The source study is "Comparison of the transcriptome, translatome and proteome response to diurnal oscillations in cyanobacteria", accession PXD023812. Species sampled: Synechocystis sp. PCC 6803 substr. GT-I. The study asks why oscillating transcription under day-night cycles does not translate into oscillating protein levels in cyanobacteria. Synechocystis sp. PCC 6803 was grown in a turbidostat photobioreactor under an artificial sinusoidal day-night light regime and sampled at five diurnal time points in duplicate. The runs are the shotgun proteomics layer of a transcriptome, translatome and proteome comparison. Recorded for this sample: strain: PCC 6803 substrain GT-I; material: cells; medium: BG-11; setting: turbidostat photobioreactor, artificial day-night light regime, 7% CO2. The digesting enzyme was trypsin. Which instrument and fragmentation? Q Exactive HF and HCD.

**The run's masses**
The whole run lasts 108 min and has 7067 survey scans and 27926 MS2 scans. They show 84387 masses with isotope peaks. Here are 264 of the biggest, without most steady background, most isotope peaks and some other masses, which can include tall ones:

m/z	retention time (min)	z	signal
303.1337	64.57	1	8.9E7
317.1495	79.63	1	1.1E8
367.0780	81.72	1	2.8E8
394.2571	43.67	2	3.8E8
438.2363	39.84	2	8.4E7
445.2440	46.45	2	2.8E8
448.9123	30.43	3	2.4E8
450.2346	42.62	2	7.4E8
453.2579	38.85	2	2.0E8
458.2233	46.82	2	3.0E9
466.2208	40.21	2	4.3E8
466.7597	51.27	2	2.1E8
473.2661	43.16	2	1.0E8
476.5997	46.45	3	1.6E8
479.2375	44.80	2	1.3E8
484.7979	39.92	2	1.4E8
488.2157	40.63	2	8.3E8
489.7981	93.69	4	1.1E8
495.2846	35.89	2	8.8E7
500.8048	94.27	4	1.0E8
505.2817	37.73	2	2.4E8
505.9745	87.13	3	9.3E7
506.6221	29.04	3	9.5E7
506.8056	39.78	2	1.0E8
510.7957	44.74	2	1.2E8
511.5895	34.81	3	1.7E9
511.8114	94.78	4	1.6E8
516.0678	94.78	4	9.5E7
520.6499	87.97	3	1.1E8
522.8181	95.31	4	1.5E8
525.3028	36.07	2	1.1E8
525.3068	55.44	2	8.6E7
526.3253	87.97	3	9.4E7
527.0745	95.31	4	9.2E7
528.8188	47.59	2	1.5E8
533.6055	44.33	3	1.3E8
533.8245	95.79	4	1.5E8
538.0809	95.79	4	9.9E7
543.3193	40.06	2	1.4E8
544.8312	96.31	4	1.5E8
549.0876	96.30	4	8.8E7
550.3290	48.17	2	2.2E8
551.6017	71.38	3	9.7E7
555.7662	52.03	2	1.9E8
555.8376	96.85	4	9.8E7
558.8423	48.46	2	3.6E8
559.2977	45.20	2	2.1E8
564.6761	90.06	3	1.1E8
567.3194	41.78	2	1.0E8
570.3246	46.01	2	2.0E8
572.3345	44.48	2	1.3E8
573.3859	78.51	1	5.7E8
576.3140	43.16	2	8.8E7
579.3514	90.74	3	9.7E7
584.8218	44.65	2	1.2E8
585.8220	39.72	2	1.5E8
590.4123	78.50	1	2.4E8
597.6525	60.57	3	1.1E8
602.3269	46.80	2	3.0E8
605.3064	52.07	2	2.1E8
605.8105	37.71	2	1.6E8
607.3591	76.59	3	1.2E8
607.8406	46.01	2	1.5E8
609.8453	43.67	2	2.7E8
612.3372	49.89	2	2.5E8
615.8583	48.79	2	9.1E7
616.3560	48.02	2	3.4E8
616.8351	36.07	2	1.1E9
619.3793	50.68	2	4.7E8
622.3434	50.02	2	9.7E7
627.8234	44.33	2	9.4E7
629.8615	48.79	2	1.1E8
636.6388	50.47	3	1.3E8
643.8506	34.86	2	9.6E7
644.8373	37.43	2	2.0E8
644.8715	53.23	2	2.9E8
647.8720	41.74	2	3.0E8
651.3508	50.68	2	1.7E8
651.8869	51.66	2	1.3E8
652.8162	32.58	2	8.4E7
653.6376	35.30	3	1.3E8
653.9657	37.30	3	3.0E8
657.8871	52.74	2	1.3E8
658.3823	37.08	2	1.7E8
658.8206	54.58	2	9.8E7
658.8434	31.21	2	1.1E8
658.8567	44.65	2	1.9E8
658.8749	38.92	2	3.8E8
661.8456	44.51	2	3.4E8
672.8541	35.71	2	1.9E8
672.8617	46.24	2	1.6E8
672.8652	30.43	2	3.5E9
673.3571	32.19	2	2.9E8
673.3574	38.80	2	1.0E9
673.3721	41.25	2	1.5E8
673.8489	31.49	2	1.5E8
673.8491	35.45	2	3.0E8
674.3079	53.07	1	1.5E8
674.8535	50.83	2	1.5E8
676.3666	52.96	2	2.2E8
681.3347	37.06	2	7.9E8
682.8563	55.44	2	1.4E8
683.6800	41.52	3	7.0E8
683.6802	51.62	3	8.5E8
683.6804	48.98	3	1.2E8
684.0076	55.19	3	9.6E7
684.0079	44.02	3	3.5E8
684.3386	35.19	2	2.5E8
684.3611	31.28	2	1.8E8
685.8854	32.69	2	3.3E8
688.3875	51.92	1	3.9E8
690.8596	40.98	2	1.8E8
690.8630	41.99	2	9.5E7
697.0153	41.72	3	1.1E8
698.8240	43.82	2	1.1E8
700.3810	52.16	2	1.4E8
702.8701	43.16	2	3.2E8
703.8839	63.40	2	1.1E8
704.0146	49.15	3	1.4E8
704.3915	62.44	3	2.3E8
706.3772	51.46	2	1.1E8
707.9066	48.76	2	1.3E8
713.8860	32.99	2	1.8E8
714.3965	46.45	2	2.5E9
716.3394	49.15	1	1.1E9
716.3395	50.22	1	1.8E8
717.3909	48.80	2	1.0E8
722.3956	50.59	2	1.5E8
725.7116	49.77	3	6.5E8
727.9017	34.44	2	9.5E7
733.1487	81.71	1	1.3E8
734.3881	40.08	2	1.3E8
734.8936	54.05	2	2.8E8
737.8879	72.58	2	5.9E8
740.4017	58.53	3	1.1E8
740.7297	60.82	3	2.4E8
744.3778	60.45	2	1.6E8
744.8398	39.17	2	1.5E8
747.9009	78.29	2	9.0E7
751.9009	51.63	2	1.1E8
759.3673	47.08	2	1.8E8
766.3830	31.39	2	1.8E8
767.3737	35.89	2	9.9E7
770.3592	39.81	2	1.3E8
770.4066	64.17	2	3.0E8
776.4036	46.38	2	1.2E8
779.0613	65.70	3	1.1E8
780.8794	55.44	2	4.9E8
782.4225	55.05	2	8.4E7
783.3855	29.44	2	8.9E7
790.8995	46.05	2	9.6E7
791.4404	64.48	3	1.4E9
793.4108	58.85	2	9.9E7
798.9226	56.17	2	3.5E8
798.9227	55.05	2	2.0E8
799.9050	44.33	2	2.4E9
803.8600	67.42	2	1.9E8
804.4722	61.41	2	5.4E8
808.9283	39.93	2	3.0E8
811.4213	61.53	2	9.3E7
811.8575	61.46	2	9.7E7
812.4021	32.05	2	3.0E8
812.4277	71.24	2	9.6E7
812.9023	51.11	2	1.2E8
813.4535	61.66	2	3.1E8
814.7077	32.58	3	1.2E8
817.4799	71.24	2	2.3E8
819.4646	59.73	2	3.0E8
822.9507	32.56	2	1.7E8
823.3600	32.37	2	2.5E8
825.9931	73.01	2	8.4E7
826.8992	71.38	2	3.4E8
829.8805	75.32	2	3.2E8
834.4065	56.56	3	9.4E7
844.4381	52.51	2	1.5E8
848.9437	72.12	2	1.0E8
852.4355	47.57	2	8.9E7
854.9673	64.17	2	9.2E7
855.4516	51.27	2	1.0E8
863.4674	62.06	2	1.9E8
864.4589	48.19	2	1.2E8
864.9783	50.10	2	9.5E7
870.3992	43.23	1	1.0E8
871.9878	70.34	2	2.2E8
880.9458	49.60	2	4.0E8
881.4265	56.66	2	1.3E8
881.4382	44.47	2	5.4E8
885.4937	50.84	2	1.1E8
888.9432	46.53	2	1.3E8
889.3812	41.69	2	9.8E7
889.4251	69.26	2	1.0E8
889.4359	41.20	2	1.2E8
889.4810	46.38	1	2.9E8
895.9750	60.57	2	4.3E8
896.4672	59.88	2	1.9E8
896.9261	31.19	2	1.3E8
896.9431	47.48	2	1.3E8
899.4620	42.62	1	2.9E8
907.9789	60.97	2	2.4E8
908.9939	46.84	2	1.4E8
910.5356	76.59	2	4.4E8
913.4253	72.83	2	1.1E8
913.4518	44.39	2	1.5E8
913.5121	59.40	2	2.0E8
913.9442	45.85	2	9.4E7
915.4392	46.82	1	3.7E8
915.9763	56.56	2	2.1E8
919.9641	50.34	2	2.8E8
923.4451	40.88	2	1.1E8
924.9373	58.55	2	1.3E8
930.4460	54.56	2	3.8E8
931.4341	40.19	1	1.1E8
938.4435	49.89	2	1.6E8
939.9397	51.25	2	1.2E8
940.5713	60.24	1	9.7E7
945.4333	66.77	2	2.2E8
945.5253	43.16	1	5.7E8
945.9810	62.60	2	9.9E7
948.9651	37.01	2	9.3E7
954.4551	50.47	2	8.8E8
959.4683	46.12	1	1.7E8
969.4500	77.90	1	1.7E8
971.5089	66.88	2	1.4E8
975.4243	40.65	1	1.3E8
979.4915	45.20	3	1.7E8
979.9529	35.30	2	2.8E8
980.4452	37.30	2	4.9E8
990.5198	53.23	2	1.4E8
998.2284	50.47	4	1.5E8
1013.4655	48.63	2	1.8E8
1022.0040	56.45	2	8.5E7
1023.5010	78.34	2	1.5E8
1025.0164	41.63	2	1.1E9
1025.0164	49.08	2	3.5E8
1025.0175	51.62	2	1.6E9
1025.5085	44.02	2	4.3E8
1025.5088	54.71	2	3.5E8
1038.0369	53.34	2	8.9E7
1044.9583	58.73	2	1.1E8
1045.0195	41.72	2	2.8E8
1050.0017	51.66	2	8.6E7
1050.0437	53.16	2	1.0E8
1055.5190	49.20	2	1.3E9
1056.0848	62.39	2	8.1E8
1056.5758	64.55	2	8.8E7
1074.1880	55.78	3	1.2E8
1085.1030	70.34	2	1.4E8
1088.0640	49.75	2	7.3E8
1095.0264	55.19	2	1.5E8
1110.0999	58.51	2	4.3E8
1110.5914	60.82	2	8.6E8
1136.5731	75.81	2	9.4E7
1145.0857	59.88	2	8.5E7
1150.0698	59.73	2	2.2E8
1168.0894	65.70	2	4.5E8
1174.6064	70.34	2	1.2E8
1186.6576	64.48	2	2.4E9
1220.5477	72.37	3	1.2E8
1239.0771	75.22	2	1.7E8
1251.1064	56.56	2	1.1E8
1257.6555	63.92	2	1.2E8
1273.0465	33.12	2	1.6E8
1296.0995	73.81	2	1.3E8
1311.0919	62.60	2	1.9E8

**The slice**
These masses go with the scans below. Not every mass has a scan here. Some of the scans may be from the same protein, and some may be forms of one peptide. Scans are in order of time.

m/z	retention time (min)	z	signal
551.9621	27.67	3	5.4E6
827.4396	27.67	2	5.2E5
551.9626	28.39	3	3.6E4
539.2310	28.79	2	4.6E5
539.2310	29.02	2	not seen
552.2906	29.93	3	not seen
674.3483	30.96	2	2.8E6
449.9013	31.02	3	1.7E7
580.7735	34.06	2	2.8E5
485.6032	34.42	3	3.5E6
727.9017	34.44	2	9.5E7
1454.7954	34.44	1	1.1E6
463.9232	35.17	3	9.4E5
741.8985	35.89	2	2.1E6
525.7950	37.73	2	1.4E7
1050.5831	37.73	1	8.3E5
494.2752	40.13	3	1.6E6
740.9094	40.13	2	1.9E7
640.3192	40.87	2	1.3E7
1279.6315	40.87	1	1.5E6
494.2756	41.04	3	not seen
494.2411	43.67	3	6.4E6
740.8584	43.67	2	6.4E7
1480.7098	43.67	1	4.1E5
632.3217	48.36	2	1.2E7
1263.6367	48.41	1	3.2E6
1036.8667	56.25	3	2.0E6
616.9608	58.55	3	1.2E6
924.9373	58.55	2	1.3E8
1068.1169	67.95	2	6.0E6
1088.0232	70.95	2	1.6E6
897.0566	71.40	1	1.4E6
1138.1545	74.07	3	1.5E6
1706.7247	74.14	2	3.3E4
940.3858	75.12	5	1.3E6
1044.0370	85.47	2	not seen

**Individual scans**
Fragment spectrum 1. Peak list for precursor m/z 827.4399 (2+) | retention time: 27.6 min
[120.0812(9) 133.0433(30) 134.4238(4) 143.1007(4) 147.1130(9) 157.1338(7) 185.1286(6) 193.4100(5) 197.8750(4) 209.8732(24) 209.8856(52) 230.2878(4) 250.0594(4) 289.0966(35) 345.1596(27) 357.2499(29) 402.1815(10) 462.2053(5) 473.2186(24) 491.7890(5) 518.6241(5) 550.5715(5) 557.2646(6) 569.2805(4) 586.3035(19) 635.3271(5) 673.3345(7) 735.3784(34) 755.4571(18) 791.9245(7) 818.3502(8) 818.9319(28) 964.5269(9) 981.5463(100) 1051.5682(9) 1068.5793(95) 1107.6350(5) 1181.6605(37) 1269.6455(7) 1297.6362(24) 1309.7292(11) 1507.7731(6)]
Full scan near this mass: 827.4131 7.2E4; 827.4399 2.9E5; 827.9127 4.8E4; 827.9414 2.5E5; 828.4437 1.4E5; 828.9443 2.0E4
Plausible peptides: {"ALC(+57.02)QLSPENRQPLK": "99%"}
From: Small ribosomal subunit protein uS9 (rpsI, P73293)
Peak labels: 981.5463 y8, 1068.5793 y9, 1181.6605 y10, 289.0966 int(C(+57.02)Q), 735.3784 y12++, 133.0433 imm(C(cam)), 357.2499 y3, 818.9319 p-NH3++, 345.1596 b3, 1297.6362 b11, 473.2186 b4, 586.3035 b5, 755.4571 y6, 1309.7292 y11, 402.1815 int(LC(+57.02)Q), 964.5269 y8-NH3, 147.1130 y1, 157.1338 a2, 791.9245 y13++, 673.3345 b6, 1269.6455 a11, 1507.7731 b13, 185.1286 b2, 569.2805 b5-NH3

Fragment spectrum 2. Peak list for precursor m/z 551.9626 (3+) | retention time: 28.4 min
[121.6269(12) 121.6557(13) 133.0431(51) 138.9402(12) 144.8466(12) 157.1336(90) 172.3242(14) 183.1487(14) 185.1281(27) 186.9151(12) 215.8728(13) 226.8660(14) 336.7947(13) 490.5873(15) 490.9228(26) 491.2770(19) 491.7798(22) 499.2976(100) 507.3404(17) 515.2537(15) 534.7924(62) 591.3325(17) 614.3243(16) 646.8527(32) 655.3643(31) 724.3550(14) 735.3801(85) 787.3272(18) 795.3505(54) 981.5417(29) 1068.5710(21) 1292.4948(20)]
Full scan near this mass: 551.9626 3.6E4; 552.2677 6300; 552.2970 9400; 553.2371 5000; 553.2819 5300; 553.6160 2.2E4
The same neutral mass as scan 1, in a different charge state. Recurring here: that scan's b2, y8, y9 and y12++.
Plausible peptides: {"ALC(+57.02)QLSPENRQPLK": "90%"}
From: Small ribosomal subunit protein uS9 (rpsI, P73293)
Peak labels: 157.1336 a2, 735.3801 y12++, 534.7924 y9++, 133.0431 imm(C(cam)), 646.8527 y11-NH3++, 655.3643 y11++, 981.5417 y8, 185.1281 b2, 490.9228 y12+++ 13C, 491.7798 y8++ 13C, 1068.5710 y9, 491.2770 y8++, 591.3325 y10++, 490.5873 y12+++

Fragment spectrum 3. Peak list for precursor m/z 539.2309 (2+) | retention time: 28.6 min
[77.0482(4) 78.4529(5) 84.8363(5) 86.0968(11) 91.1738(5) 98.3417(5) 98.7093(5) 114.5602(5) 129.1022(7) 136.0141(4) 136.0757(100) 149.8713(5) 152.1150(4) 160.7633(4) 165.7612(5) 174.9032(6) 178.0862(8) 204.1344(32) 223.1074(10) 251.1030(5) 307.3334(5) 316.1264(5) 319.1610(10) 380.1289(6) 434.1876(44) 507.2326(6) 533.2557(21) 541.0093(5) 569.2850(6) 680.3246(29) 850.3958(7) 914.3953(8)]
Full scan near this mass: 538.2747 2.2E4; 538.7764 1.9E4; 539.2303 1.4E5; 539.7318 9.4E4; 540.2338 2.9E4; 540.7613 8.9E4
Plausible peptides: {"YSM(+15.99)FVN(+0.98)DGK": "99%"}
From: Peroxiredoxin sll1621 (sll1621, P73728)
Peak labels: 136.0757 imm(Y), 434.1876 y4, 204.1344 y2, 680.3246 y6, 533.2557 y5, 223.1074 a2, 319.1610 y3, 914.3953 y8, 850.3958 y8-CH4SO, 129.1022 y1-H2O, 380.1289 b3-H2O, 507.2326 p-CH4SO++, 251.1030 b2

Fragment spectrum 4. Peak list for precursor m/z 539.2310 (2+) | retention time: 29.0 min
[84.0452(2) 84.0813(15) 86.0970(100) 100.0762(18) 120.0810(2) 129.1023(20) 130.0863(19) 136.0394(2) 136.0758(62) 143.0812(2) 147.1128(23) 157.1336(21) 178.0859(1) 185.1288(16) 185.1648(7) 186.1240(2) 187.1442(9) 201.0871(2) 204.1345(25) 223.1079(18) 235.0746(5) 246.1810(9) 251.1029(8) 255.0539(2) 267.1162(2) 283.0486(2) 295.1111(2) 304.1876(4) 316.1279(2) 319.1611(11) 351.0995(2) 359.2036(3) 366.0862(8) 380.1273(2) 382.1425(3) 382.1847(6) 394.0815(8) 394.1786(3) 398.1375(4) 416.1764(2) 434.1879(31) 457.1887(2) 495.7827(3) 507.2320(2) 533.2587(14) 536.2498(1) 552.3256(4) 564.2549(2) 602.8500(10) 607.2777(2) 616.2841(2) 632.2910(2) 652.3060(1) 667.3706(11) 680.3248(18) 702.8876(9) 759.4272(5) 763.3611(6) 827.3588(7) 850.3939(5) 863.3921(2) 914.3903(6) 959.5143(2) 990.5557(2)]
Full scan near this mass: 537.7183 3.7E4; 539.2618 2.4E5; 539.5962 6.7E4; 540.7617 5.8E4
The same precursor as scan 3 and at about the same time. Recurring here: scan 3's b2, y2, y3, y4, y5, y6 and y8.
Plausible peptides: {"YSM(+15.99)FVN(+0.98)DGK": "99%"}
From: Peroxiredoxin sll1621 (sll1621, P73728)
Peak labels: 136.0758 imm(Y), 434.1879 y4, 204.1345 y2, 147.1128 y1, 129.1023 y1-H2O, 130.0863 y1-NH3, 680.3248 y6, 223.1079 a2, 84.0813 imm(K-NH3), 533.2587 y5, 319.1611 y3, 251.1029 b2, 827.3588 y7, 914.3903 y8, 763.3611 y7-CH4SO, 235.0746 int(SM(+15.99)), 850.3939 y8-CH4SO, 398.1375 b3, 394.1786 int(M(+15.99)FV), 382.1425 int(SM(+15.99)F), 120.0810 imm(F), 186.1240 y2-H2O, 416.1764 y4-H2O, 267.1162 int(M(+15.99)F-CO), 380.1273 b3-H2O, 295.1111 int(M(+15.99)F), 507.2320 p-CH4SO++

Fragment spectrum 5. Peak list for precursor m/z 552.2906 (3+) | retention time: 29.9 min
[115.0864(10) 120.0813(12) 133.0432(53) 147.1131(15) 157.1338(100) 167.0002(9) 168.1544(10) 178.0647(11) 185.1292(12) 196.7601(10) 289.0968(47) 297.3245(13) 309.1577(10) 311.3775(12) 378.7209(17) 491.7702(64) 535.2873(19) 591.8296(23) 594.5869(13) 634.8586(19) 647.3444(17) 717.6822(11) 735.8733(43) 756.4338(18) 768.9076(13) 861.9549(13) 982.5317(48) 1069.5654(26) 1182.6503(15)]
Against scan 2, the neutral mass is about 0.98 Da heavier. Shared peaks include that scan's b2. Moved by the same mass, divided by the ion's charge: scan 2's y8 to 982.5317, y8++ to 491.7702, y9 to 1069.5654, y9++ to 535.2873, y10++ to 591.8296.
Plausible peptides: {"ALC(+57.02)QLSPEN(+0.98)RQPLK": "70%", "ALC(+57.02)QLSPENRQ(+0.98)PLK": "15%"}
The doubt is over which residue is modified.
From: Small ribosomal subunit protein uS9 (rpsI, P73293)
Peak labels for the first candidate: 157.1338 a2, 491.7702 y8++, 133.0432 imm(C(cam)), 982.5317 y8, 289.0968 int(C(+57.02)Q), 735.8733 y12++, 1069.5654 y9, 591.8296 y10++, 535.2873 y9++, 756.4338 y6, 378.7209 y6++, 647.3444 y11-NH3++, 147.1131 y1, 1182.6503 y10, 185.1292 b2

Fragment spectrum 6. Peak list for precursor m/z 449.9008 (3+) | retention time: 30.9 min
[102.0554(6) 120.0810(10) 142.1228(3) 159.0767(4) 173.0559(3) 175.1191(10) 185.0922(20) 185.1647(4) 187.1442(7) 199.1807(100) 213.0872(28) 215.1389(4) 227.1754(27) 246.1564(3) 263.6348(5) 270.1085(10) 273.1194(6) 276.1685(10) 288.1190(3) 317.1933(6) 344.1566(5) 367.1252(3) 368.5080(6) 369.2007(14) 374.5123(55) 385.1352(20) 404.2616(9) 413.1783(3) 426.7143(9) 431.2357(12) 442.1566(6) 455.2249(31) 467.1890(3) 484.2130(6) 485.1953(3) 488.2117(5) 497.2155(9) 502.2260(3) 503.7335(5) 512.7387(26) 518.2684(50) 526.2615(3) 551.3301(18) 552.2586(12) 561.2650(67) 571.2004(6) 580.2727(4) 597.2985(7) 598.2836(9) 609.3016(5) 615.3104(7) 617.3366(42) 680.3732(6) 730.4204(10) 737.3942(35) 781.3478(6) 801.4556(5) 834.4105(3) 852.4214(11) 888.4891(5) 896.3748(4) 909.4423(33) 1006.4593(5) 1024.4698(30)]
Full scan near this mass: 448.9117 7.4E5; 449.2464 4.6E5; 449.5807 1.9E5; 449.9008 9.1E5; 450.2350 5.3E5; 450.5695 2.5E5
Plausible peptides: {"LLPDGN(+0.98)GEFTRK": "99%"}
From: Peroxiredoxin sll1621 (sll1621, P73728)
Peak labels: 199.1807 a2, 561.2650 y10++, 374.5123 y10+++, 737.3942 y6, 909.4423 y8, 455.2249 y8++, 1024.4698 y9, 213.0872 int(PD), 227.1754 b2, 512.7387 y9++, 185.0922 int(PD-CO), 385.1352 int(PDGN(+0.98)), 551.3301 y4, 369.2007 y6++, 552.2586 y10-H2O++, 852.4214 y7, 276.1685 y4++, 270.1085 int(PDG), 120.0810 imm(F), 404.2616 y3, 426.7143 y7++, 102.0554 imm(E), 442.1566 int(PDGN(+0.98)G), 571.2004 int(PDGN(+0.98)GE), 680.3732 y5, 503.7335 y9-H2O++, 1006.4593 y9-H2O, 173.0559 int(DG), 834.4105 y7-H2O

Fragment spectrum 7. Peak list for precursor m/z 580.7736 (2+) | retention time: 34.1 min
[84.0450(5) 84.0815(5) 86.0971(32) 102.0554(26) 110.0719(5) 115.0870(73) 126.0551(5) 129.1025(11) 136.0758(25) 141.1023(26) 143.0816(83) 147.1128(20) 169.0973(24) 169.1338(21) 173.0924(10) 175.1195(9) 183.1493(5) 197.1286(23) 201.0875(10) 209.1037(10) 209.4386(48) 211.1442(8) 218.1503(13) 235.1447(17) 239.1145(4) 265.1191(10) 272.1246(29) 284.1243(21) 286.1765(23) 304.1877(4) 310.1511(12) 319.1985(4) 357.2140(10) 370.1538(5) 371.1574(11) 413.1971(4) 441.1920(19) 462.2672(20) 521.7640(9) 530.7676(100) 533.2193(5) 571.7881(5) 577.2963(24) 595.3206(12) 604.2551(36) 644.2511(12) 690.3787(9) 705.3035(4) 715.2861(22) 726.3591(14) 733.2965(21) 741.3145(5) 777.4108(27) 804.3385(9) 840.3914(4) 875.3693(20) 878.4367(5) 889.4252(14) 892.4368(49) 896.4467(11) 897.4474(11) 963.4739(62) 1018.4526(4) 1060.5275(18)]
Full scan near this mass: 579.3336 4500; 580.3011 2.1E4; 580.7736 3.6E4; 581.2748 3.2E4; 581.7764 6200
Plausible peptides: {"AAEYMTHAPLG": "99%"}
From: Photosystem II CP43 reaction center protein (psbC, P09193)
Peak labels: 143.0816 b2, 115.0870 a2, 86.0971 imm(L/I), 272.1246 b3, 102.0554 imm(E), 136.0758 imm(Y), 286.1765 y3, 875.3693 b8, 441.1920 int(MTHA), 889.4252 y8, 726.3591 y7, 595.3206 y6, 310.1511 int(THA), 357.2140 y4, 804.3385 b7, 533.2193 int(YMTH), 84.0450 imm(E-H2O), 110.0719 imm(H), 370.1538 int(MTH)

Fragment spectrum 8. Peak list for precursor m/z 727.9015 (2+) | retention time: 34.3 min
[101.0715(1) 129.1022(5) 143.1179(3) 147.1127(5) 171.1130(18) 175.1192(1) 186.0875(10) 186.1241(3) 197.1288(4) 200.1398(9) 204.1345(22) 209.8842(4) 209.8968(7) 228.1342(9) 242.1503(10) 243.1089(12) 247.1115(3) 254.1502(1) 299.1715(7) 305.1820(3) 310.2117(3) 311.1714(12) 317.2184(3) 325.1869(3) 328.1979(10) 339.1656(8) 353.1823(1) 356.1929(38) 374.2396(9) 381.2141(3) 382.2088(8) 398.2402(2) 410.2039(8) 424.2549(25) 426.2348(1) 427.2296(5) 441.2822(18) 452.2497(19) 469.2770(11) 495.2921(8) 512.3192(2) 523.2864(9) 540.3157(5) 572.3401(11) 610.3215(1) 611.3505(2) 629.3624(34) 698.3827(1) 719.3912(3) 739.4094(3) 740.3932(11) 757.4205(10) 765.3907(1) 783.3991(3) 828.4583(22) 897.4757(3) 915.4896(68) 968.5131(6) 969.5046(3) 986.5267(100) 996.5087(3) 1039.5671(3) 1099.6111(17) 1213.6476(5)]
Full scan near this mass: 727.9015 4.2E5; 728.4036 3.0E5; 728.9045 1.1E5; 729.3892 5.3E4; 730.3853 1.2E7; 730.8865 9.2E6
Plausible peptides: {"LGANIASAQGPTGLGK": "99%"}
From: Photosystem II CP43 reaction center protein (psbC, P09193)
Peak labels: 986.5267 y11, 915.4896 y10, 356.1929 b4, 629.3624 y7, 828.4583 y9, 204.1345 y2, 452.2497 b5-NH3, 171.1130 b2, 441.2822 a5, 1099.6111 y12, 243.1089 int(GAN), 469.2770 b5, 572.3401 y6, 740.3932 y8-NH3, 328.1979 a4, 757.4205 y8, 186.0875 int(AN), 242.1503 b3, 200.1398 int(NI-CO), 374.2396 y4, 523.2864 b6-NH3, 228.1342 int(NI), 339.1656 b4-NH3, 299.1715 int(ANI), 968.5131 y11-H2O, 147.1127 y1, 129.1022 y1-H2O, 1213.6476 y13, 540.3157 b6, 143.1179 a2, 969.5046 y11-NH3, 739.4094 y8-H2O, 897.4757 y10-H2O, 317.2184 y3, 719.3912 p-NH3++, 186.1241 y2-H2O, 512.3192 a6, 611.3505 y7-H2O, 101.0715 imm(Q), 426.2348 int(PTGLG), 698.3827 b8, 610.3215 b7-NH3

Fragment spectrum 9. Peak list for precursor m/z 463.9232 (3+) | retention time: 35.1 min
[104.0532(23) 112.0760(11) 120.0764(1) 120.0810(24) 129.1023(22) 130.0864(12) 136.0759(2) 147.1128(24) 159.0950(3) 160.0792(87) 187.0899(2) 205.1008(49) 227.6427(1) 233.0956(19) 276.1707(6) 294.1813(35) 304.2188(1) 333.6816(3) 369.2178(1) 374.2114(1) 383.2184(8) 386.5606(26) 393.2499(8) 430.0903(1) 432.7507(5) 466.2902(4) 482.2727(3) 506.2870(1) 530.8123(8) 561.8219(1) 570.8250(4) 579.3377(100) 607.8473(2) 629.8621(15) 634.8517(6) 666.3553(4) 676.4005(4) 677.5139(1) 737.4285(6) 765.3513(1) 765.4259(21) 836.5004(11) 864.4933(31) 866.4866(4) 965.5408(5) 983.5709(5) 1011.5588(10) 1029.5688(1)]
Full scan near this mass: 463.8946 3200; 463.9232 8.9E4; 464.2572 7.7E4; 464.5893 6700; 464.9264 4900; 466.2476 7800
Plausible peptides: {"MTPERVPSVVFK": "99%"}
From: Peroxiredoxin sll1621 (sll1621, P73728)
Peak labels: 579.3377 y10++, 205.1008 a2, 294.1813 y2, 386.5606 y10+++, 147.1128 y1, 120.0810 imm(F), 104.0532 imm(M), 129.1023 y1-H2O, 233.0956 b2, 629.8621 y11++, 130.0864 y1-NH3, 530.8123 y9++, 393.2499 y3, 276.1707 y2-H2O, 666.3553 int(PERVPS), 676.4005 y6, 570.8250 y10-NH3++, 466.2902 y8++, 482.2727 int(PERV)

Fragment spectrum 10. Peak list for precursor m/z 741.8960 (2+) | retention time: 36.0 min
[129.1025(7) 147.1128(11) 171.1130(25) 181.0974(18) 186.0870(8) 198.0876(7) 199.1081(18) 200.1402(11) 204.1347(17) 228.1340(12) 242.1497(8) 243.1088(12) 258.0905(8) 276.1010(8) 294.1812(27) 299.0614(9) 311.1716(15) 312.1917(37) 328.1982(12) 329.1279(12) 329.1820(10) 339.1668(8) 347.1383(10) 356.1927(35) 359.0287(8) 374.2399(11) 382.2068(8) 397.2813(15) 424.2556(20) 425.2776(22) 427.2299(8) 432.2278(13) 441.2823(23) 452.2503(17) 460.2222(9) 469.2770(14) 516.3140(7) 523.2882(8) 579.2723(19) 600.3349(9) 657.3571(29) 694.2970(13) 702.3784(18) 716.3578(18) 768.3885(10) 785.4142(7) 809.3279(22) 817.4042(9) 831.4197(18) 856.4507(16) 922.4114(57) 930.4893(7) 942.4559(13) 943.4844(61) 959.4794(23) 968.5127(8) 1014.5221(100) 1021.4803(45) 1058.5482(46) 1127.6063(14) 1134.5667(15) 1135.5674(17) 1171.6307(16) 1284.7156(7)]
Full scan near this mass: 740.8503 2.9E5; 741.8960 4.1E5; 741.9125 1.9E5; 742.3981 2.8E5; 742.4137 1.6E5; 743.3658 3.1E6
Compared with scan 8, the neutral mass is about 27.99 Da heavier. The peaks in common include that scan's b2, b3, b4, b5, y1, y2 and y4. Moved by the same mass: that scan's y6 to 600.3349, y7 to 657.3571, y8 to 785.4142, y9 to 856.4507, y10 to 943.4844.
Plausible peptides: {"LGANIASAQGPT(+27.99)GLGK": "90%"}
From: Photosystem II CP43 reaction center protein (psbC, P09193)
Peak labels: 1014.5221 y11, 943.4844 y10, 356.1927 b4, 657.3571 y7, 171.1130 b2, 441.2823 a5, 452.2503 b5-NH3, 204.1347 y2, 856.4507 y9, 469.2770 b5, 1127.6063 y12, 328.1982 a4, 243.1088 int(GAN), 228.1340 int(GLG), 374.2399 y4, 147.1128 y1, 768.3885 y8-NH3, 600.3349 y6, 242.1497 b3, 523.2882 b6-NH3, 339.1668 b4-NH3, 785.4142 y8, 129.1025 y1-H2O

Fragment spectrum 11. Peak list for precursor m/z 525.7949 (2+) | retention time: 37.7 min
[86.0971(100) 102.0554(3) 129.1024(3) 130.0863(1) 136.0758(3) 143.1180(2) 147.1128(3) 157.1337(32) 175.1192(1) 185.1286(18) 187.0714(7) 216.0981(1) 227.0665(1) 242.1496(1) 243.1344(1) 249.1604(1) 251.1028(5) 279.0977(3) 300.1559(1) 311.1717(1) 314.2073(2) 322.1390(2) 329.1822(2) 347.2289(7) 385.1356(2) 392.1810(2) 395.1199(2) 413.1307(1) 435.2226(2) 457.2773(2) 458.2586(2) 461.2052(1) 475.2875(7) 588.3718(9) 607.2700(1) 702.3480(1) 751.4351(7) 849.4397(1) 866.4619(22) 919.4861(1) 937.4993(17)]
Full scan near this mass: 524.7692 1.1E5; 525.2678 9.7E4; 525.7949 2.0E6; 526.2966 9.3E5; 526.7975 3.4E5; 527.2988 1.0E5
Plausible peptides: {"IAN(+0.98)YIQSLK": "99%"}
From: Small ribosomal subunit protein uS9 (rpsI, P73293)
Peak labels: 86.0971 imm(L/I), 157.1337 a2, 866.4619 y7, 185.1286 b2, 937.4993 y8, 588.3718 y5, 347.2289 y3, 751.4351 y6, 475.2875 y4, 187.0714 int(AN(+0.98)), 251.1028 int(N(+0.98)Y-CO), 136.0758 imm(Y), 147.1128 y1, 279.0977 int(N(+0.98)Y), 129.1024 y1-H2O, 458.2586 y4-NH3, 457.2773 y4-H2O, 392.1810 int(N(+0.98)YI), 329.1822 int(IQS), 849.4397 y7-NH3, 242.1496 int(IQ), 216.0981 int(QS), 311.1717 int(IQS-H2O), 300.1559 b3, 130.0863 y1-NH3, 919.4861 y8-H2O

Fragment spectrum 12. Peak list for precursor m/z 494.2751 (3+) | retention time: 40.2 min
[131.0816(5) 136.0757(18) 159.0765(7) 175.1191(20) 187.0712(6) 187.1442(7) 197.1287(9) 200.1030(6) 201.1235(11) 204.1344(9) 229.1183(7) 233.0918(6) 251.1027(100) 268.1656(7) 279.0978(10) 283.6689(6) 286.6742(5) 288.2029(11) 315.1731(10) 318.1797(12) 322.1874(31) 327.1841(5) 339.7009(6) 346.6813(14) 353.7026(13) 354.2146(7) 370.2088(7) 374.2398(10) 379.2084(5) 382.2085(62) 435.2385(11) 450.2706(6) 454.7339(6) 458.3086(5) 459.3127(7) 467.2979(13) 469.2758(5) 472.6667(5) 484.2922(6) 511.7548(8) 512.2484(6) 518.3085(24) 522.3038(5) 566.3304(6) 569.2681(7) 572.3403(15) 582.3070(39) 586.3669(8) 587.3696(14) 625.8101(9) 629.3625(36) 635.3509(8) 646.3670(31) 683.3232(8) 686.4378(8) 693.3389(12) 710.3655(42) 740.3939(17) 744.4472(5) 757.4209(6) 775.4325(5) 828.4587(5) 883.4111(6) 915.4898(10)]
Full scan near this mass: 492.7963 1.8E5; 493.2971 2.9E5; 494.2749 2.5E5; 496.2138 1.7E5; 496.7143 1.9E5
Against scan 8, the neutral mass is about 26.02 Da heavier. The peaks in common include scan 8's y2, y4, y6, y7, y8, y9 and y10. Shifted by that mass: scan 8's b2 to 197.1287, b3 to 268.1656, b4 to 382.2085, b6 to 566.3304.
Plausible peptides: {"(+26.02)-LGANIASAQGPTGLGK": "85%"}
From: Photosystem II CP43 reaction center protein (psbC, P09193)
Peak labels: 382.2085 b4, 629.3625 y7, 740.3939 y8-NH3, 572.3403 y6, 915.4898 y10, 374.2398 y4, 197.1287 b2, 204.1344 y2, 635.3509 b7-H2O, 354.2146 a4, 268.1656 b3, 370.2088 y8-H2O++, 566.3304 b6, 757.4209 y8, 286.6742 y6++, 828.4587 y9

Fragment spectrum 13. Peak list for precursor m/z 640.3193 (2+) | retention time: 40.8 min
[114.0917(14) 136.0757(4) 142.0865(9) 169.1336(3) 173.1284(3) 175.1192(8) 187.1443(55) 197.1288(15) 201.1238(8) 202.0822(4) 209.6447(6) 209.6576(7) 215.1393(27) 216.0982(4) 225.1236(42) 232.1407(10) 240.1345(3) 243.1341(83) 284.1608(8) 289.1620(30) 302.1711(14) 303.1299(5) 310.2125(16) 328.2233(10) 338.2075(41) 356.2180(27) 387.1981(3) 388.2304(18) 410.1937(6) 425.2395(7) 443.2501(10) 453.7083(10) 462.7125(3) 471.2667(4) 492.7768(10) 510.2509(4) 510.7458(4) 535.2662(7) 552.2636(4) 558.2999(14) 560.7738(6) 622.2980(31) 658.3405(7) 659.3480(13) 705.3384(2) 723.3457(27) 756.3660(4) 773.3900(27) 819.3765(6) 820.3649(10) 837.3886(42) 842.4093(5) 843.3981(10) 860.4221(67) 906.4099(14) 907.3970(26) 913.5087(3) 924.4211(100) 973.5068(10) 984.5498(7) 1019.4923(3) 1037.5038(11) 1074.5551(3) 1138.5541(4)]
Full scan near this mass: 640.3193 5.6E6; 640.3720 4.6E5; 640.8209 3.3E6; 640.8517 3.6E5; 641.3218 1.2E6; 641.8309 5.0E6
Plausible peptides: {"(+42.01)-VTLSNTSM(+15.99)VGGR": "99%"}
From: Photosystem II CP43 reaction center protein (psbC, P09193)
Peak labels: 924.4211 y9, 243.1341 b2, 860.4221 y9-CH4SO, 837.3886 y8, 225.1236 b2-H2O, 338.2075 b3-H2O, 622.2980 y6, 289.1620 y3, 215.1393 a2, 723.3457 y7, 356.2180 b3, 773.3900 y8-CH4SO, 907.3970 y9-NH3, 388.2304 y4, 114.0917 a1, 558.2999 y6-CH4SO, 906.4099 y9-H2O, 302.1711 int(TLS), 659.3480 y7-CH4SO, 1037.5038 y10, 443.2501 b4, 328.2233 a3, 232.1407 y2, 820.3649 y8-NH3, 453.7083 y9-H2O++, 973.5068 y10-CH4SO, 142.0865 b1, 284.1608 int(TLS-H2O), 201.1238 int(LS), 175.1192 y1, 658.3405 b6, 425.2395 b4-H2O, 535.2662 y5, 410.1937 y8-H2O++, 819.3765 y8-H2O, 560.7738 y11-H2O++, 303.1299 int(SNT), 510.2509 y10-H2O++, 216.0982 int(NT), 202.0822 int(SN), 471.2667 y5-CH4SO, 1138.5541 y11, 510.7458 y10-NH3++, 173.1284 int(LS-CO), 1019.4923 y10-H2O, 462.7125 y9++, 1074.5551 y11-CH4SO, 705.3384 y7-H2O

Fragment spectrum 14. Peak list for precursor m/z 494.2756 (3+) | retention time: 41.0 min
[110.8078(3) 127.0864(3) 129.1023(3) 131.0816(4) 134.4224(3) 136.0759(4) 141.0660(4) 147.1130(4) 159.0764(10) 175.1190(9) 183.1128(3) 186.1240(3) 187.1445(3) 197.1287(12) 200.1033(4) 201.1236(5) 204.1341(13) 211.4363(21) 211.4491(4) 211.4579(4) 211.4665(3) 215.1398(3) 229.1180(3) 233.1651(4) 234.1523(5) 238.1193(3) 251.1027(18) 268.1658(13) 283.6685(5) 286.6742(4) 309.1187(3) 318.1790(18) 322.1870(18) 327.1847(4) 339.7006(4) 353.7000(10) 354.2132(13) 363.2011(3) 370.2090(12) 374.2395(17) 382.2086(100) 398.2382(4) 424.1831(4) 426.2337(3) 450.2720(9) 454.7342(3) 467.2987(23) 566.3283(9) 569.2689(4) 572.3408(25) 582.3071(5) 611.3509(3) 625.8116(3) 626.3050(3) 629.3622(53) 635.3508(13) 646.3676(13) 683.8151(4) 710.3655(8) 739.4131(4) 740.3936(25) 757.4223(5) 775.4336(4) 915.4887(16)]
The same precursor as scan 12. Shared peaks include that scan's b6, y2, y4, y6, y6++, y7, y8 and y10.
Plausible peptides: {"(+26.02)-LGANIASAQGPTGLGK": "90%"}
From: Photosystem II CP43 reaction center protein (psbC, P09193)
Peak labels: 382.2086 b4, 629.3622 y7, 740.3936 y8-NH3, 572.3408 y6, 374.2395 y4, 915.4887 y10, 354.2132 a4, 204.1341 y2, 635.3508 b7-H2O, 268.1658 b3, 370.2090 y8-H2O++, 197.1287 b2, 159.0764 int(AS), 566.3283 b6, 757.4223 y8, 200.1033 int(AQ), 286.6742 y6++, 739.4131 y8-H2O, 147.1130 y1, 141.0660 int(AS-H2O), 131.0816 int(AS-CO), 129.1023 y1-H2O, 426.2337 int(PTGLG), 186.1240 y2-H2O, 611.3509 y7-H2O

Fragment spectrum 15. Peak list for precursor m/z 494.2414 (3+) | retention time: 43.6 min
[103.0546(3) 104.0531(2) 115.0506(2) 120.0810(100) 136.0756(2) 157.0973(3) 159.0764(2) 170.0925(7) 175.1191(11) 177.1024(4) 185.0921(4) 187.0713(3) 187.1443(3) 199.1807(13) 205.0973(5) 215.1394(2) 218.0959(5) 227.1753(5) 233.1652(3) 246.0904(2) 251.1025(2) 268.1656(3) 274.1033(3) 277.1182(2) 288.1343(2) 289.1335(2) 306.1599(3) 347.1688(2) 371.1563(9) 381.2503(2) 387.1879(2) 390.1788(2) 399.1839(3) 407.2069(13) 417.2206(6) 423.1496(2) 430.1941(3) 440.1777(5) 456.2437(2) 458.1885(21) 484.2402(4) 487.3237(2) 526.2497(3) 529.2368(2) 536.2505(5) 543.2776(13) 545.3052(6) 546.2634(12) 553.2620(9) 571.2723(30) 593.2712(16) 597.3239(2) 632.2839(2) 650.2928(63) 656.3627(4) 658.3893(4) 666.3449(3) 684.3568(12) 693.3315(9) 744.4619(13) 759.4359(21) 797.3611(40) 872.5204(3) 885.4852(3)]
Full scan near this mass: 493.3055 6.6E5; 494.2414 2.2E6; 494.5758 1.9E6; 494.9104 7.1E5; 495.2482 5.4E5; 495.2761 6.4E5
Plausible peptides: {"SPSGEIIFGGETMR": "99%"}
From: Photosystem II CP43 reaction center protein (psbC, P09193)
Peak labels: 120.0810 imm(F), 650.2928 y6, 797.3611 y7, 571.2723 b6, 458.1885 b5, 593.2712 y5, 407.2069 y3, 543.2776 a6, 684.3568 b7, 175.1191 y1, 371.1563 int(PSGE), 553.2620 b6-H2O, 536.2505 y4, 440.1777 b5-H2O, 205.0973 int(FG), 656.3627 a7, 484.2402 int(PSGEI), 177.1024 int(FG-CO), 185.0921 b2, 666.3449 b7-H2O, 399.1839 y7++, 306.1599 y2, 274.1033 int(SGE), 157.0973 a2, 187.0713 int(GE), 430.1941 a5, 387.1879 int(SGEI), 632.2839 y6-H2O, 115.0506 int(GG), 289.1335 y2-NH3, 390.1788 y3-NH3, 159.0764 int(GE-CO), 288.1343 y5-H2O++, 597.3239 int(PSGEII), 104.0531 imm(M)
Another precursor seems to contribute: ILTLEQLR, charge 2, m/z 493.31; its peaks: 227.1753 b2, 545.3052 y4, 658.3893 y5, 759.4359 y6, 872.5204 y7

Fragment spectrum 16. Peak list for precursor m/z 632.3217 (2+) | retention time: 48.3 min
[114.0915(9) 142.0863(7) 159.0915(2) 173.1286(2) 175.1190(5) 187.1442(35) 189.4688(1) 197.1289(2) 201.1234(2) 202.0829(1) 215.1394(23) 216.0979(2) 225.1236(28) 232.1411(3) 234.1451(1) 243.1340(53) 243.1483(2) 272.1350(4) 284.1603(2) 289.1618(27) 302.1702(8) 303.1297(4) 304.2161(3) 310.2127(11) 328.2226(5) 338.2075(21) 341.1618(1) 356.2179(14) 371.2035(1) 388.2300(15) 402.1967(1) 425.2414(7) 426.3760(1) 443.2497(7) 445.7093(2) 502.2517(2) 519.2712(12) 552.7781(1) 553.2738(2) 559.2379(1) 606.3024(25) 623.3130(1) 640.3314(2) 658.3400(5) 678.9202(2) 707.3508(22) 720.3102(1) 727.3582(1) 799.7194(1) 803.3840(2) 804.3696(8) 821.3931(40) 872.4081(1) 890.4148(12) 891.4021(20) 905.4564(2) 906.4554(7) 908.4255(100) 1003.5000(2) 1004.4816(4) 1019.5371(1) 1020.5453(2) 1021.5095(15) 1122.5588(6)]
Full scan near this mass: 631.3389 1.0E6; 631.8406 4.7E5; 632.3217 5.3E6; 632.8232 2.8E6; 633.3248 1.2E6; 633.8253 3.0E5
Relative to scan 13, this peptide measures about 16.00 Da lighter. The peaks in common include scan 13's b2, b3, b4, b6, y1, y2, y3 and y4. Shifted by that mass: that scan's y5 to 519.2712, y6 to 606.3024, y7 to 707.3508, y8 to 821.3931, y9 to 908.4255.
Plausible peptides: {"(+42.01)-VTLSNTSMVGGR": "99%"}
From: Photosystem II CP43 reaction center protein (psbC, P09193)
Peak labels: 908.4255 y9, 243.1340 b2, 821.3931 y8, 225.1236 b2-H2O, 289.1618 y3, 606.3024 y6, 215.1394 a2, 707.3508 y7, 338.2075 b3-H2O, 891.4021 y9-NH3, 1021.5095 y10, 388.2300 y4, 356.2179 b3, 519.2712 y5, 890.4148 y9-H2O, 114.0915 a1, 804.3696 y8-NH3, 302.1702 int(TLS), 443.2497 b4, 142.0863 b1, 425.2414 b4-H2O, 1122.5588 y11, 328.2226 a3, 175.1190 y1, 658.3400 b6, 303.1297 int(SNT), 1004.4816 y10-NH3, 272.1350 y3-NH3, 232.1411 y2, 201.1234 int(LS), 803.3840 y8-H2O, 640.3314 b6-H2O, 284.1603 int(TLS-H2O), 216.0979 int(NT), 553.2738 y11-NH3++, 173.1286 int(LS-CO), 445.7093 y9-H2O++, 1003.5000 y10-H2O, 623.3130 p-H2O++, 371.2035 y4-NH3, 552.7781 y11-H2O++, 727.3582 b7-H2O, 202.0829 int(SN), 402.1967 y8-H2O++

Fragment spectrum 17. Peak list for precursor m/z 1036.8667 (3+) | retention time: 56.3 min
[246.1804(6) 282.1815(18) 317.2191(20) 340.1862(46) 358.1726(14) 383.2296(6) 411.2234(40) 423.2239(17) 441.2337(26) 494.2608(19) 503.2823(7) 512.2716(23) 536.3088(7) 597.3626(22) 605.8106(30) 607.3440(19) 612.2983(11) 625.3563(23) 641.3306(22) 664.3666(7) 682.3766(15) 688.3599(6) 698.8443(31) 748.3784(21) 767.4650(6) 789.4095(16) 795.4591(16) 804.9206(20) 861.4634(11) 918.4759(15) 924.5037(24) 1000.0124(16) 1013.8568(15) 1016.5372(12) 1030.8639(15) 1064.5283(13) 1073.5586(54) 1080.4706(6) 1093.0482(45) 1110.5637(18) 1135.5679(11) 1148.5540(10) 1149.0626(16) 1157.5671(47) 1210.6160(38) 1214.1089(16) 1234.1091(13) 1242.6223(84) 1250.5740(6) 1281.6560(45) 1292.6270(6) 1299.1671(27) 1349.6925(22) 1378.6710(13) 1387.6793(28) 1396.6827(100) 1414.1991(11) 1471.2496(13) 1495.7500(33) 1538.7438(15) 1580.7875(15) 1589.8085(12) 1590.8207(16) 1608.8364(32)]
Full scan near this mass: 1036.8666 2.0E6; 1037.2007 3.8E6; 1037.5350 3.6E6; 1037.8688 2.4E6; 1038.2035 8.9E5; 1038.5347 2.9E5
Plausible peptides: {"APLETLGLEGEYNILVN(+0.98)AHGGGLTGQADAVK": "99%"}
From: Small ribosomal subunit protein uS9 (rpsI, P73293)
Peak labels: 1396.6827 y15, 1242.6223 y25++, 1073.5586 y12, 1157.5671 y23++, 340.1862 int(PLE), 1281.6560 y14, 1093.0482 y22++, 411.2234 b4, 1210.6160 y13, 1495.7500 y16, 1608.8364 y17, 698.8443 y15++, 605.8106 y13++, 1387.6793 b13, 1299.1671 y26++, 441.2337 int(PLET), 924.5037 b9, 625.3563 b6, 512.2716 b5, 597.3626 a6, 1349.6925 y27++, 641.3306 y14++, 748.3784 y16++, 804.9206 y17++, 317.2191 y3, 607.3440 b6-H2O, 494.2608 b5-H2O, 282.1815 b3, 1110.5637 b11, 795.4591 b8, 1590.8207 y17-H2O, 789.4095 y8, 1149.0626 y23-NH3++, 1000.0124 y20++, 1214.1089 y24++, 1030.8639 p-H2O+++, 918.4759 y19++, 682.3766 b7, 358.1726 int(TGQA), 1234.1091 y25-NH3++, 1378.6710 y15-H2O, 1064.5283 y21++, 1016.5372 y11, 861.4634 y18++, 1414.1991 y28++, 1148.5540 y23-H2O++, 664.3666 b7-H2O, 503.2823 y5, 383.2296 a4, 688.3599 y7, 767.4650 a8, 246.1804 y2

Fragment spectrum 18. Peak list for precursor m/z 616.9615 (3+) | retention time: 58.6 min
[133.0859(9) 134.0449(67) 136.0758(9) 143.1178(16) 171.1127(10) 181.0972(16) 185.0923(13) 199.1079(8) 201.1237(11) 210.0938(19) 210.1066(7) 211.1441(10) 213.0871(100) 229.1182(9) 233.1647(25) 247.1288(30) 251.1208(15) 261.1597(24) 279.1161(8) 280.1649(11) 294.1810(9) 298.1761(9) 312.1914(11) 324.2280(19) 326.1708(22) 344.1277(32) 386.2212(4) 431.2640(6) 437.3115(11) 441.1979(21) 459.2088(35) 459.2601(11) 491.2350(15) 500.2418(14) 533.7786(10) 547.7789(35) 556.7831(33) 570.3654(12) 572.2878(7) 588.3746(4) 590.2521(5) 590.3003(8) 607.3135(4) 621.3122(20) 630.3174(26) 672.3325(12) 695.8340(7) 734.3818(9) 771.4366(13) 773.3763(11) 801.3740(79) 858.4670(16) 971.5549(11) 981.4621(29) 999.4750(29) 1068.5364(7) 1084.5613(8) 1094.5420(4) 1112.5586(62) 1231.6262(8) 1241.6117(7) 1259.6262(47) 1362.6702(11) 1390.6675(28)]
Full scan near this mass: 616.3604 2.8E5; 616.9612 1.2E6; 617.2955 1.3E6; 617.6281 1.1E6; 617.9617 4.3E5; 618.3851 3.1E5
Plausible peptides: {"GIDRETEPTLFMPDLD": "99%"}
From: Photosystem II CP43 reaction center protein (psbC, P09193)
Peak labels: 213.0871 int(PD), 801.3740 b7, 134.0449 y1, 1112.5586 b10, 1259.6262 b11, 547.7789 b10-H2O++, 459.2088 y4, 556.7831 b10++, 344.1277 int(MPD), 247.1288 y2, 999.4750 b9, 981.4621 b9-H2O, 1390.6675 b12, 630.3174 b11++, 233.1647 int(LF-CO), 261.1597 int(LF), 326.1708 int(PDL), 441.1979 y4-H2O, 621.3122 b11-H2O++, 181.0972 int(PT-H2O), 143.1178 a2, 251.1208 int(FM-CO), 491.2350 b9-H2O++, 500.2418 b9++, 185.0923 int(PD-CO), 672.3325 b6, 773.3763 a7, 459.2601 int(PTLF), 1362.6702 a12, 312.1914 int(PTL), 171.1127 b2, 294.1810 int(PTL-H2O), 229.1182 y2-H2O, 590.3003 int(PTLFM), 199.1079 int(PT), 1231.6262 a11, 1084.5613 a10, 279.1161 int(FM), 695.8340 b12++, 1241.6117 b11-H2O, 590.2521 y5, 1094.5420 b10-H2O

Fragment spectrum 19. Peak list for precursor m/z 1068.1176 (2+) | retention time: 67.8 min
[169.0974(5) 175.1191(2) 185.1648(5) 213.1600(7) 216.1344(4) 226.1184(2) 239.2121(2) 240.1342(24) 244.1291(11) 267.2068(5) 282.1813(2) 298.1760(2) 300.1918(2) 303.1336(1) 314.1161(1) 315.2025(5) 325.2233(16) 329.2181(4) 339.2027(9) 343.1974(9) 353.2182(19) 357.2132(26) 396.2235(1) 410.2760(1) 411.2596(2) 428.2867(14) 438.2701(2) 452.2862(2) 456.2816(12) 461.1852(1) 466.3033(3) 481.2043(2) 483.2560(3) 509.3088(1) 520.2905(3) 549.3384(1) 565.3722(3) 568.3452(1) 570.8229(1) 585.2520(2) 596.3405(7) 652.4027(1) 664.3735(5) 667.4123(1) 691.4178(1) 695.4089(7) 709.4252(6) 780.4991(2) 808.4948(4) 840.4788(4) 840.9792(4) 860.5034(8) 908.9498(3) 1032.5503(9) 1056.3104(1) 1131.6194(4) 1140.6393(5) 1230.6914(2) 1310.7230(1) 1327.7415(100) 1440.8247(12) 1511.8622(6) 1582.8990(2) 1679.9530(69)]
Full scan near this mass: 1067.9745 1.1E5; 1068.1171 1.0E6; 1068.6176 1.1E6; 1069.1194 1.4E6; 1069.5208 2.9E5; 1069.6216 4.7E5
Plausible peptides: {"IVSGVPAAIPVVGDQLVTLMR": "99%"}
From: Cytochrome b6 (petB, Q57038)
Peak labels: 1327.7415 y12, 1679.9530 y16, 357.2132 b4, 240.1342 int(PAA), 353.2182 int(PAAI), 428.2867 a5, 456.2816 b5, 1440.8247 y13, 244.1291 int(VSG), 343.1974 int(VSGV), 1032.5503 y9, 339.2027 b4-H2O, 860.5034 y7, 213.1600 b2, 695.4089 b8, 1511.8622 y14, 185.1648 a2, 664.3735 y12++, 169.0974 int(PA), 840.9792 y16++ 13C, 1131.6194 y10, 329.2181 a4, 840.4788 y16++, 808.4948 b9, 520.2905 y4, 1582.8990 y15, 780.4991 a9, 438.2701 b5-H2O, 300.1918 b3, 1230.6914 y11, 226.1184 int(VSG-H2O), 175.1191 y1, 282.1813 b3-H2O, 1310.7230 y12-NH3, 549.3384 int(PAAIPV), 667.4123 a8

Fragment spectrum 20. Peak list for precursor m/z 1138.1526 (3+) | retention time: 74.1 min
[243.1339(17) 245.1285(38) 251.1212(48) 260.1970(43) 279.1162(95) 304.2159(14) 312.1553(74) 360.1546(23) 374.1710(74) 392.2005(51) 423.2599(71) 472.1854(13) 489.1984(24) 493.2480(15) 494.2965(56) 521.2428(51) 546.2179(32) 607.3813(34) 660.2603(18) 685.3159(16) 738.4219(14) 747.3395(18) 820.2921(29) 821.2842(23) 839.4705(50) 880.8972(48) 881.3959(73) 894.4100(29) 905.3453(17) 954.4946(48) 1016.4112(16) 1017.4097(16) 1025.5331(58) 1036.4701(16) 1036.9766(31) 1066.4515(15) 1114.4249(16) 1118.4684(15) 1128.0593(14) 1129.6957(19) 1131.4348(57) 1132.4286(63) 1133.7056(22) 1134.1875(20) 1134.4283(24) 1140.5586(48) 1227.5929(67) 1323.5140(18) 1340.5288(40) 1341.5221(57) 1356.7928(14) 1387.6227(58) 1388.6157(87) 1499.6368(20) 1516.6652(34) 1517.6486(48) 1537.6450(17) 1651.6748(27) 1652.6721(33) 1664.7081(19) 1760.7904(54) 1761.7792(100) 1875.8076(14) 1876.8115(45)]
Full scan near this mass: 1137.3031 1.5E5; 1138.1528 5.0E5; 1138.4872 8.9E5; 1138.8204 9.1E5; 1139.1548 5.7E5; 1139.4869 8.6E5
Plausible peptides: {"MFIEPEFGDN(+0.98)C(+57.02)PVDPFEC(+57.02)SDADTMLAYLK": "65%", "MFIEPEFGDNC(+57.02)PVDPFEC(+57.02)SDADTMLAYLK isolated at M+1": "20%"}
The extra dalton could be deamidation or an isotope peak.
From: Peroxiredoxin sll1621 (sll1621, P73728)
Peak labels for the first candidate: 1761.7792 y15 13C, 279.1162 b2, 1388.6157 y12 13C, 312.1553 int(PVD), 374.1710 int(PEF), 881.3959 y15++ 13C, 423.2599 y3, 1227.5929 y11, 1025.5331 y9, 1387.6227 y12, 1341.5221 b11, 494.2965 y4, 1760.7904 y15, 521.2428 b4, 392.2005 b3, 839.4705 y7, 251.1212 a2, 880.8972 y15++, 1140.5586 y10, 954.4946 y8, 260.1970 y2, 245.1285 int(PF), 1516.6652 y13, 607.3813 y5, 1652.6721 b14, 546.2179 int(PEFGD), 1036.9766 y18++ 13C, 894.4100 b7, 489.1984 int(DPFE), 360.1546 int(DPF), 1499.6368 y13-NH3, 747.3395 b6, 1323.5140 b11-H2O, 243.1339 int(IE), 1537.6450 b13, 1036.4701 y18++, 685.3159 y12-H2O++, 493.2480 a4, 1066.4515 b9, 738.4219 y6, 1875.8076 y16, 472.1854 int(N(+0.98)C(+57.02)PV)

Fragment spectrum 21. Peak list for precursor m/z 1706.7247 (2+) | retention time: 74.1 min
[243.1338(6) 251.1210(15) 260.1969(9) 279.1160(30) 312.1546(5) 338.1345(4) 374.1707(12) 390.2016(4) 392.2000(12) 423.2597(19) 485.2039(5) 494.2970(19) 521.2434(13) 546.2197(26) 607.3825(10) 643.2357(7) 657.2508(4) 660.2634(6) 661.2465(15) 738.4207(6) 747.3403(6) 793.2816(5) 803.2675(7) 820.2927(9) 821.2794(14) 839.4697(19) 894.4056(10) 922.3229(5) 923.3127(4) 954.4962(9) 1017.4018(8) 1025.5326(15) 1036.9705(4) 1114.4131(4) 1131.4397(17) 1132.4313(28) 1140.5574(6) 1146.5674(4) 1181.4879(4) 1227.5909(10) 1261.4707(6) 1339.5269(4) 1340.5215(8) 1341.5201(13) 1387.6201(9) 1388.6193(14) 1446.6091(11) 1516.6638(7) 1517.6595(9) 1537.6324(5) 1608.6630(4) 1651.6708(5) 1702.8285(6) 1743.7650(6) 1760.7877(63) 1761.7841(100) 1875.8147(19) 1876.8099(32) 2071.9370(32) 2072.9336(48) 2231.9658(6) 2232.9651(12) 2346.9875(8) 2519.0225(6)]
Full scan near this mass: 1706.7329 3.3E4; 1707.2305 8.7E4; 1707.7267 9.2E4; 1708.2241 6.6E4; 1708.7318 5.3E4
Plausible peptides: {"MFIEPEFGDN(+0.98)C(+57.02)PVDPFEC(+57.02)SDADTMLAYLK": "95%"}
From: Peroxiredoxin sll1621 (sll1621, P73728)
Peak labels: 1761.7841 y15 13C, 1760.7877 y15, 2072.9336 y18 13C, 1876.8099 y16 13C, 2071.9370 y18, 279.1160 b2, 546.2197 int(PEFGD), 839.4697 y7, 494.2970 y4, 1875.8147 y16, 423.2597 y3, 1025.5326 y9, 251.1210 a2, 661.2465 int(PEFGDN(+0.98)), 1388.6193 y12 13C, 1341.5201 b11, 521.2434 b4, 2232.9651 y19 13C, 392.2000 b3, 374.1707 int(PEF), 1446.6091 y25++, 607.3825 y5, 1227.5909 y11, 894.4056 b7, 260.1969 y2, 1517.6595 y13 13C, 1387.6201 y12, 954.4962 y8, 2346.9875 y20, 1516.6638 y13, 243.1338 int(IE), 1140.5574 y10, 2231.9658 y19, 738.4207 y6, 2519.0225 y22, 747.3403 b6, 1743.7650 y15-NH3, 312.1546 int(PVD), 1537.6324 b13, 1181.4879 b10, 390.2016 int(FIE)

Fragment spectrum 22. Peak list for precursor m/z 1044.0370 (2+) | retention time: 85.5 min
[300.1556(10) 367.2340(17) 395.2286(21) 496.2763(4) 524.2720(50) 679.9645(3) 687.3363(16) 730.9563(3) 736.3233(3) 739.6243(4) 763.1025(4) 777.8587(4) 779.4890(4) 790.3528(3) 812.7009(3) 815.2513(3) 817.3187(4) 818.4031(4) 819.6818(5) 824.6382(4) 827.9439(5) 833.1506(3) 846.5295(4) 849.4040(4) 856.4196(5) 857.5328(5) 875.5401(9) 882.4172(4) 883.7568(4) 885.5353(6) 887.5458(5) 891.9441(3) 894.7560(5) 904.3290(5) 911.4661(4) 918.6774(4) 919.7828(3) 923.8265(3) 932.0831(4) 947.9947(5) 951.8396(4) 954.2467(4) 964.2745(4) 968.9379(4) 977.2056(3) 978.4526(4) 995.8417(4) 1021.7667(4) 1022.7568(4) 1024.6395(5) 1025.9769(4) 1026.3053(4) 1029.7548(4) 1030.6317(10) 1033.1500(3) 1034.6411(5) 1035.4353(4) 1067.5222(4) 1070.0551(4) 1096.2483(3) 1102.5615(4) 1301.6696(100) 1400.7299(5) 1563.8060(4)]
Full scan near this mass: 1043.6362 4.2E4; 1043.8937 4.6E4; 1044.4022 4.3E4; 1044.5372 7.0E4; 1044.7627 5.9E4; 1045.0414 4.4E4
Plausible peptides: {"(-17.03)-QIGLEYVPLLEIC(+57.02)TWNR": "90%"}
From: Sll0914 protein (sll0914, P74310)
Peak labels: 1301.6696 y10, 524.2720 b5, 395.2286 b4, 367.2340 a4, 687.3363 b6, 300.1556 int(GLE), 1400.7299 y11, 1563.8060 y12, 978.4526 y7, 496.2763 a5, 849.4040 y6, 736.3233 y5

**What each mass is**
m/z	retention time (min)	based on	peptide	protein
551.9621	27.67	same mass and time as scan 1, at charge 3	ALC(+57.02)QLSPENRQPLK	rpsI
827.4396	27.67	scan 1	ALC(+57.02)QLSPENRQPLK	rpsI
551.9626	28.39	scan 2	ALC(+57.02)QLSPENRQPLK	rpsI
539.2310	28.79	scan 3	YSM(+15.99)FVN(+0.98)DGK	sll1621
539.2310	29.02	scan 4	YSM(+15.99)FVN(+0.98)DGK	sll1621
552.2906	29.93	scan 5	ALC(+57.02)QLSPEN(+0.98)RQPLK (site uncertain)	rpsI
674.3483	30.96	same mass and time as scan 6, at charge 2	LLPDGN(+0.98)GEFTRK	sll1621
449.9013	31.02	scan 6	LLPDGN(+0.98)GEFTRK	sll1621
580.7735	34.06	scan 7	AAEYMTHAPLG	psbC
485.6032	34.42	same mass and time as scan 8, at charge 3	LGANIASAQGPTGLGK	psbC
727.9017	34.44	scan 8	LGANIASAQGPTGLGK	psbC
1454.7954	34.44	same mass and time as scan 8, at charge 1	LGANIASAQGPTGLGK	psbC
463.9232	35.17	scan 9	MTPERVPSVVFK	sll1621
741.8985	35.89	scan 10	LGANIASAQGPT(+27.99)GLGK	psbC
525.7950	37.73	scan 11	IAN(+0.98)YIQSLK	rpsI
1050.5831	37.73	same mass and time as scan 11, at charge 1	IAN(+0.98)YIQSLK	rpsI
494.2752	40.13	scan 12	(+26.02)-LGANIASAQGPTGLGK	psbC
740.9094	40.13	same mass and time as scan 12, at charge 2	(+26.02)-LGANIASAQGPTGLGK	psbC
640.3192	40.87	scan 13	(+42.01)-VTLSNTSM(+15.99)VGGR	psbC
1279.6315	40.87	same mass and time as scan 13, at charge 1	(+42.01)-VTLSNTSM(+15.99)VGGR	psbC
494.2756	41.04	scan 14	(+26.02)-LGANIASAQGPTGLGK	psbC
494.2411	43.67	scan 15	SPSGEIIFGGETMR	psbC
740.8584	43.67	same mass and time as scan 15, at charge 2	SPSGEIIFGGETMR	psbC
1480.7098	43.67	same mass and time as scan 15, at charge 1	SPSGEIIFGGETMR	psbC
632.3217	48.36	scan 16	(+42.01)-VTLSNTSMVGGR	psbC
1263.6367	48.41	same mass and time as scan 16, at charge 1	(+42.01)-VTLSNTSMVGGR	psbC
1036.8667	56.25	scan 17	APLETLGLEGEYNILVN(+0.98)AHGGGLTGQADAVK	rpsI
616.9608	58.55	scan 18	GIDRETEPTLFMPDLD	psbC
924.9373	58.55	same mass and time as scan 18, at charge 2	GIDRETEPTLFMPDLD	psbC
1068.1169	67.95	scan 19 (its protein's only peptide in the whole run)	IVSGVPAAIPVVGDQLVTLMR	petB (rests on one peptide)
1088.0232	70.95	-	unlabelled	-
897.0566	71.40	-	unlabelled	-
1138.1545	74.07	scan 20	MFIEPEFGDN(+0.98)C(+57.02)PVDPFEC(+57.02)SDADTMLAYLK (uncertain)	sll1621
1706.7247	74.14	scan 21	MFIEPEFGDN(+0.98)C(+57.02)PVDPFEC(+57.02)SDADTMLAYLK	sll1621
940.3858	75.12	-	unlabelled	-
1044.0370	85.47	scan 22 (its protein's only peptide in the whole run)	(-17.03)-QIGLEYVPLLEIC(+57.02)TWNR	Sll0914 protein (P74310) (rests on one peptide)

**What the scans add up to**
- Scans 1, 2, 5, 11 and 17: 3 peptides of Small ribosomal subunit protein uS9 (rpsI, P73293). These scans cover residues 48-87 and 93-106 of its 137 residues.
- Scans 3, 4, 6, 9, 20 and 21: 4 peptides of Peroxiredoxin sll1621 (sll1621, P73728). These scans cover residues 1-12, 103-114, 133-141 and 145-173 of its 189 residues.
- Scans 7, 8, 10, 12, 13, 14, 15, 16 and 18: 5 peptides of Photosystem II CP43 reaction center protein (psbC, P09193). These scans cover residues 2-13, 311-326, 331-344, 379-389 and 445-460 of its 460 residues.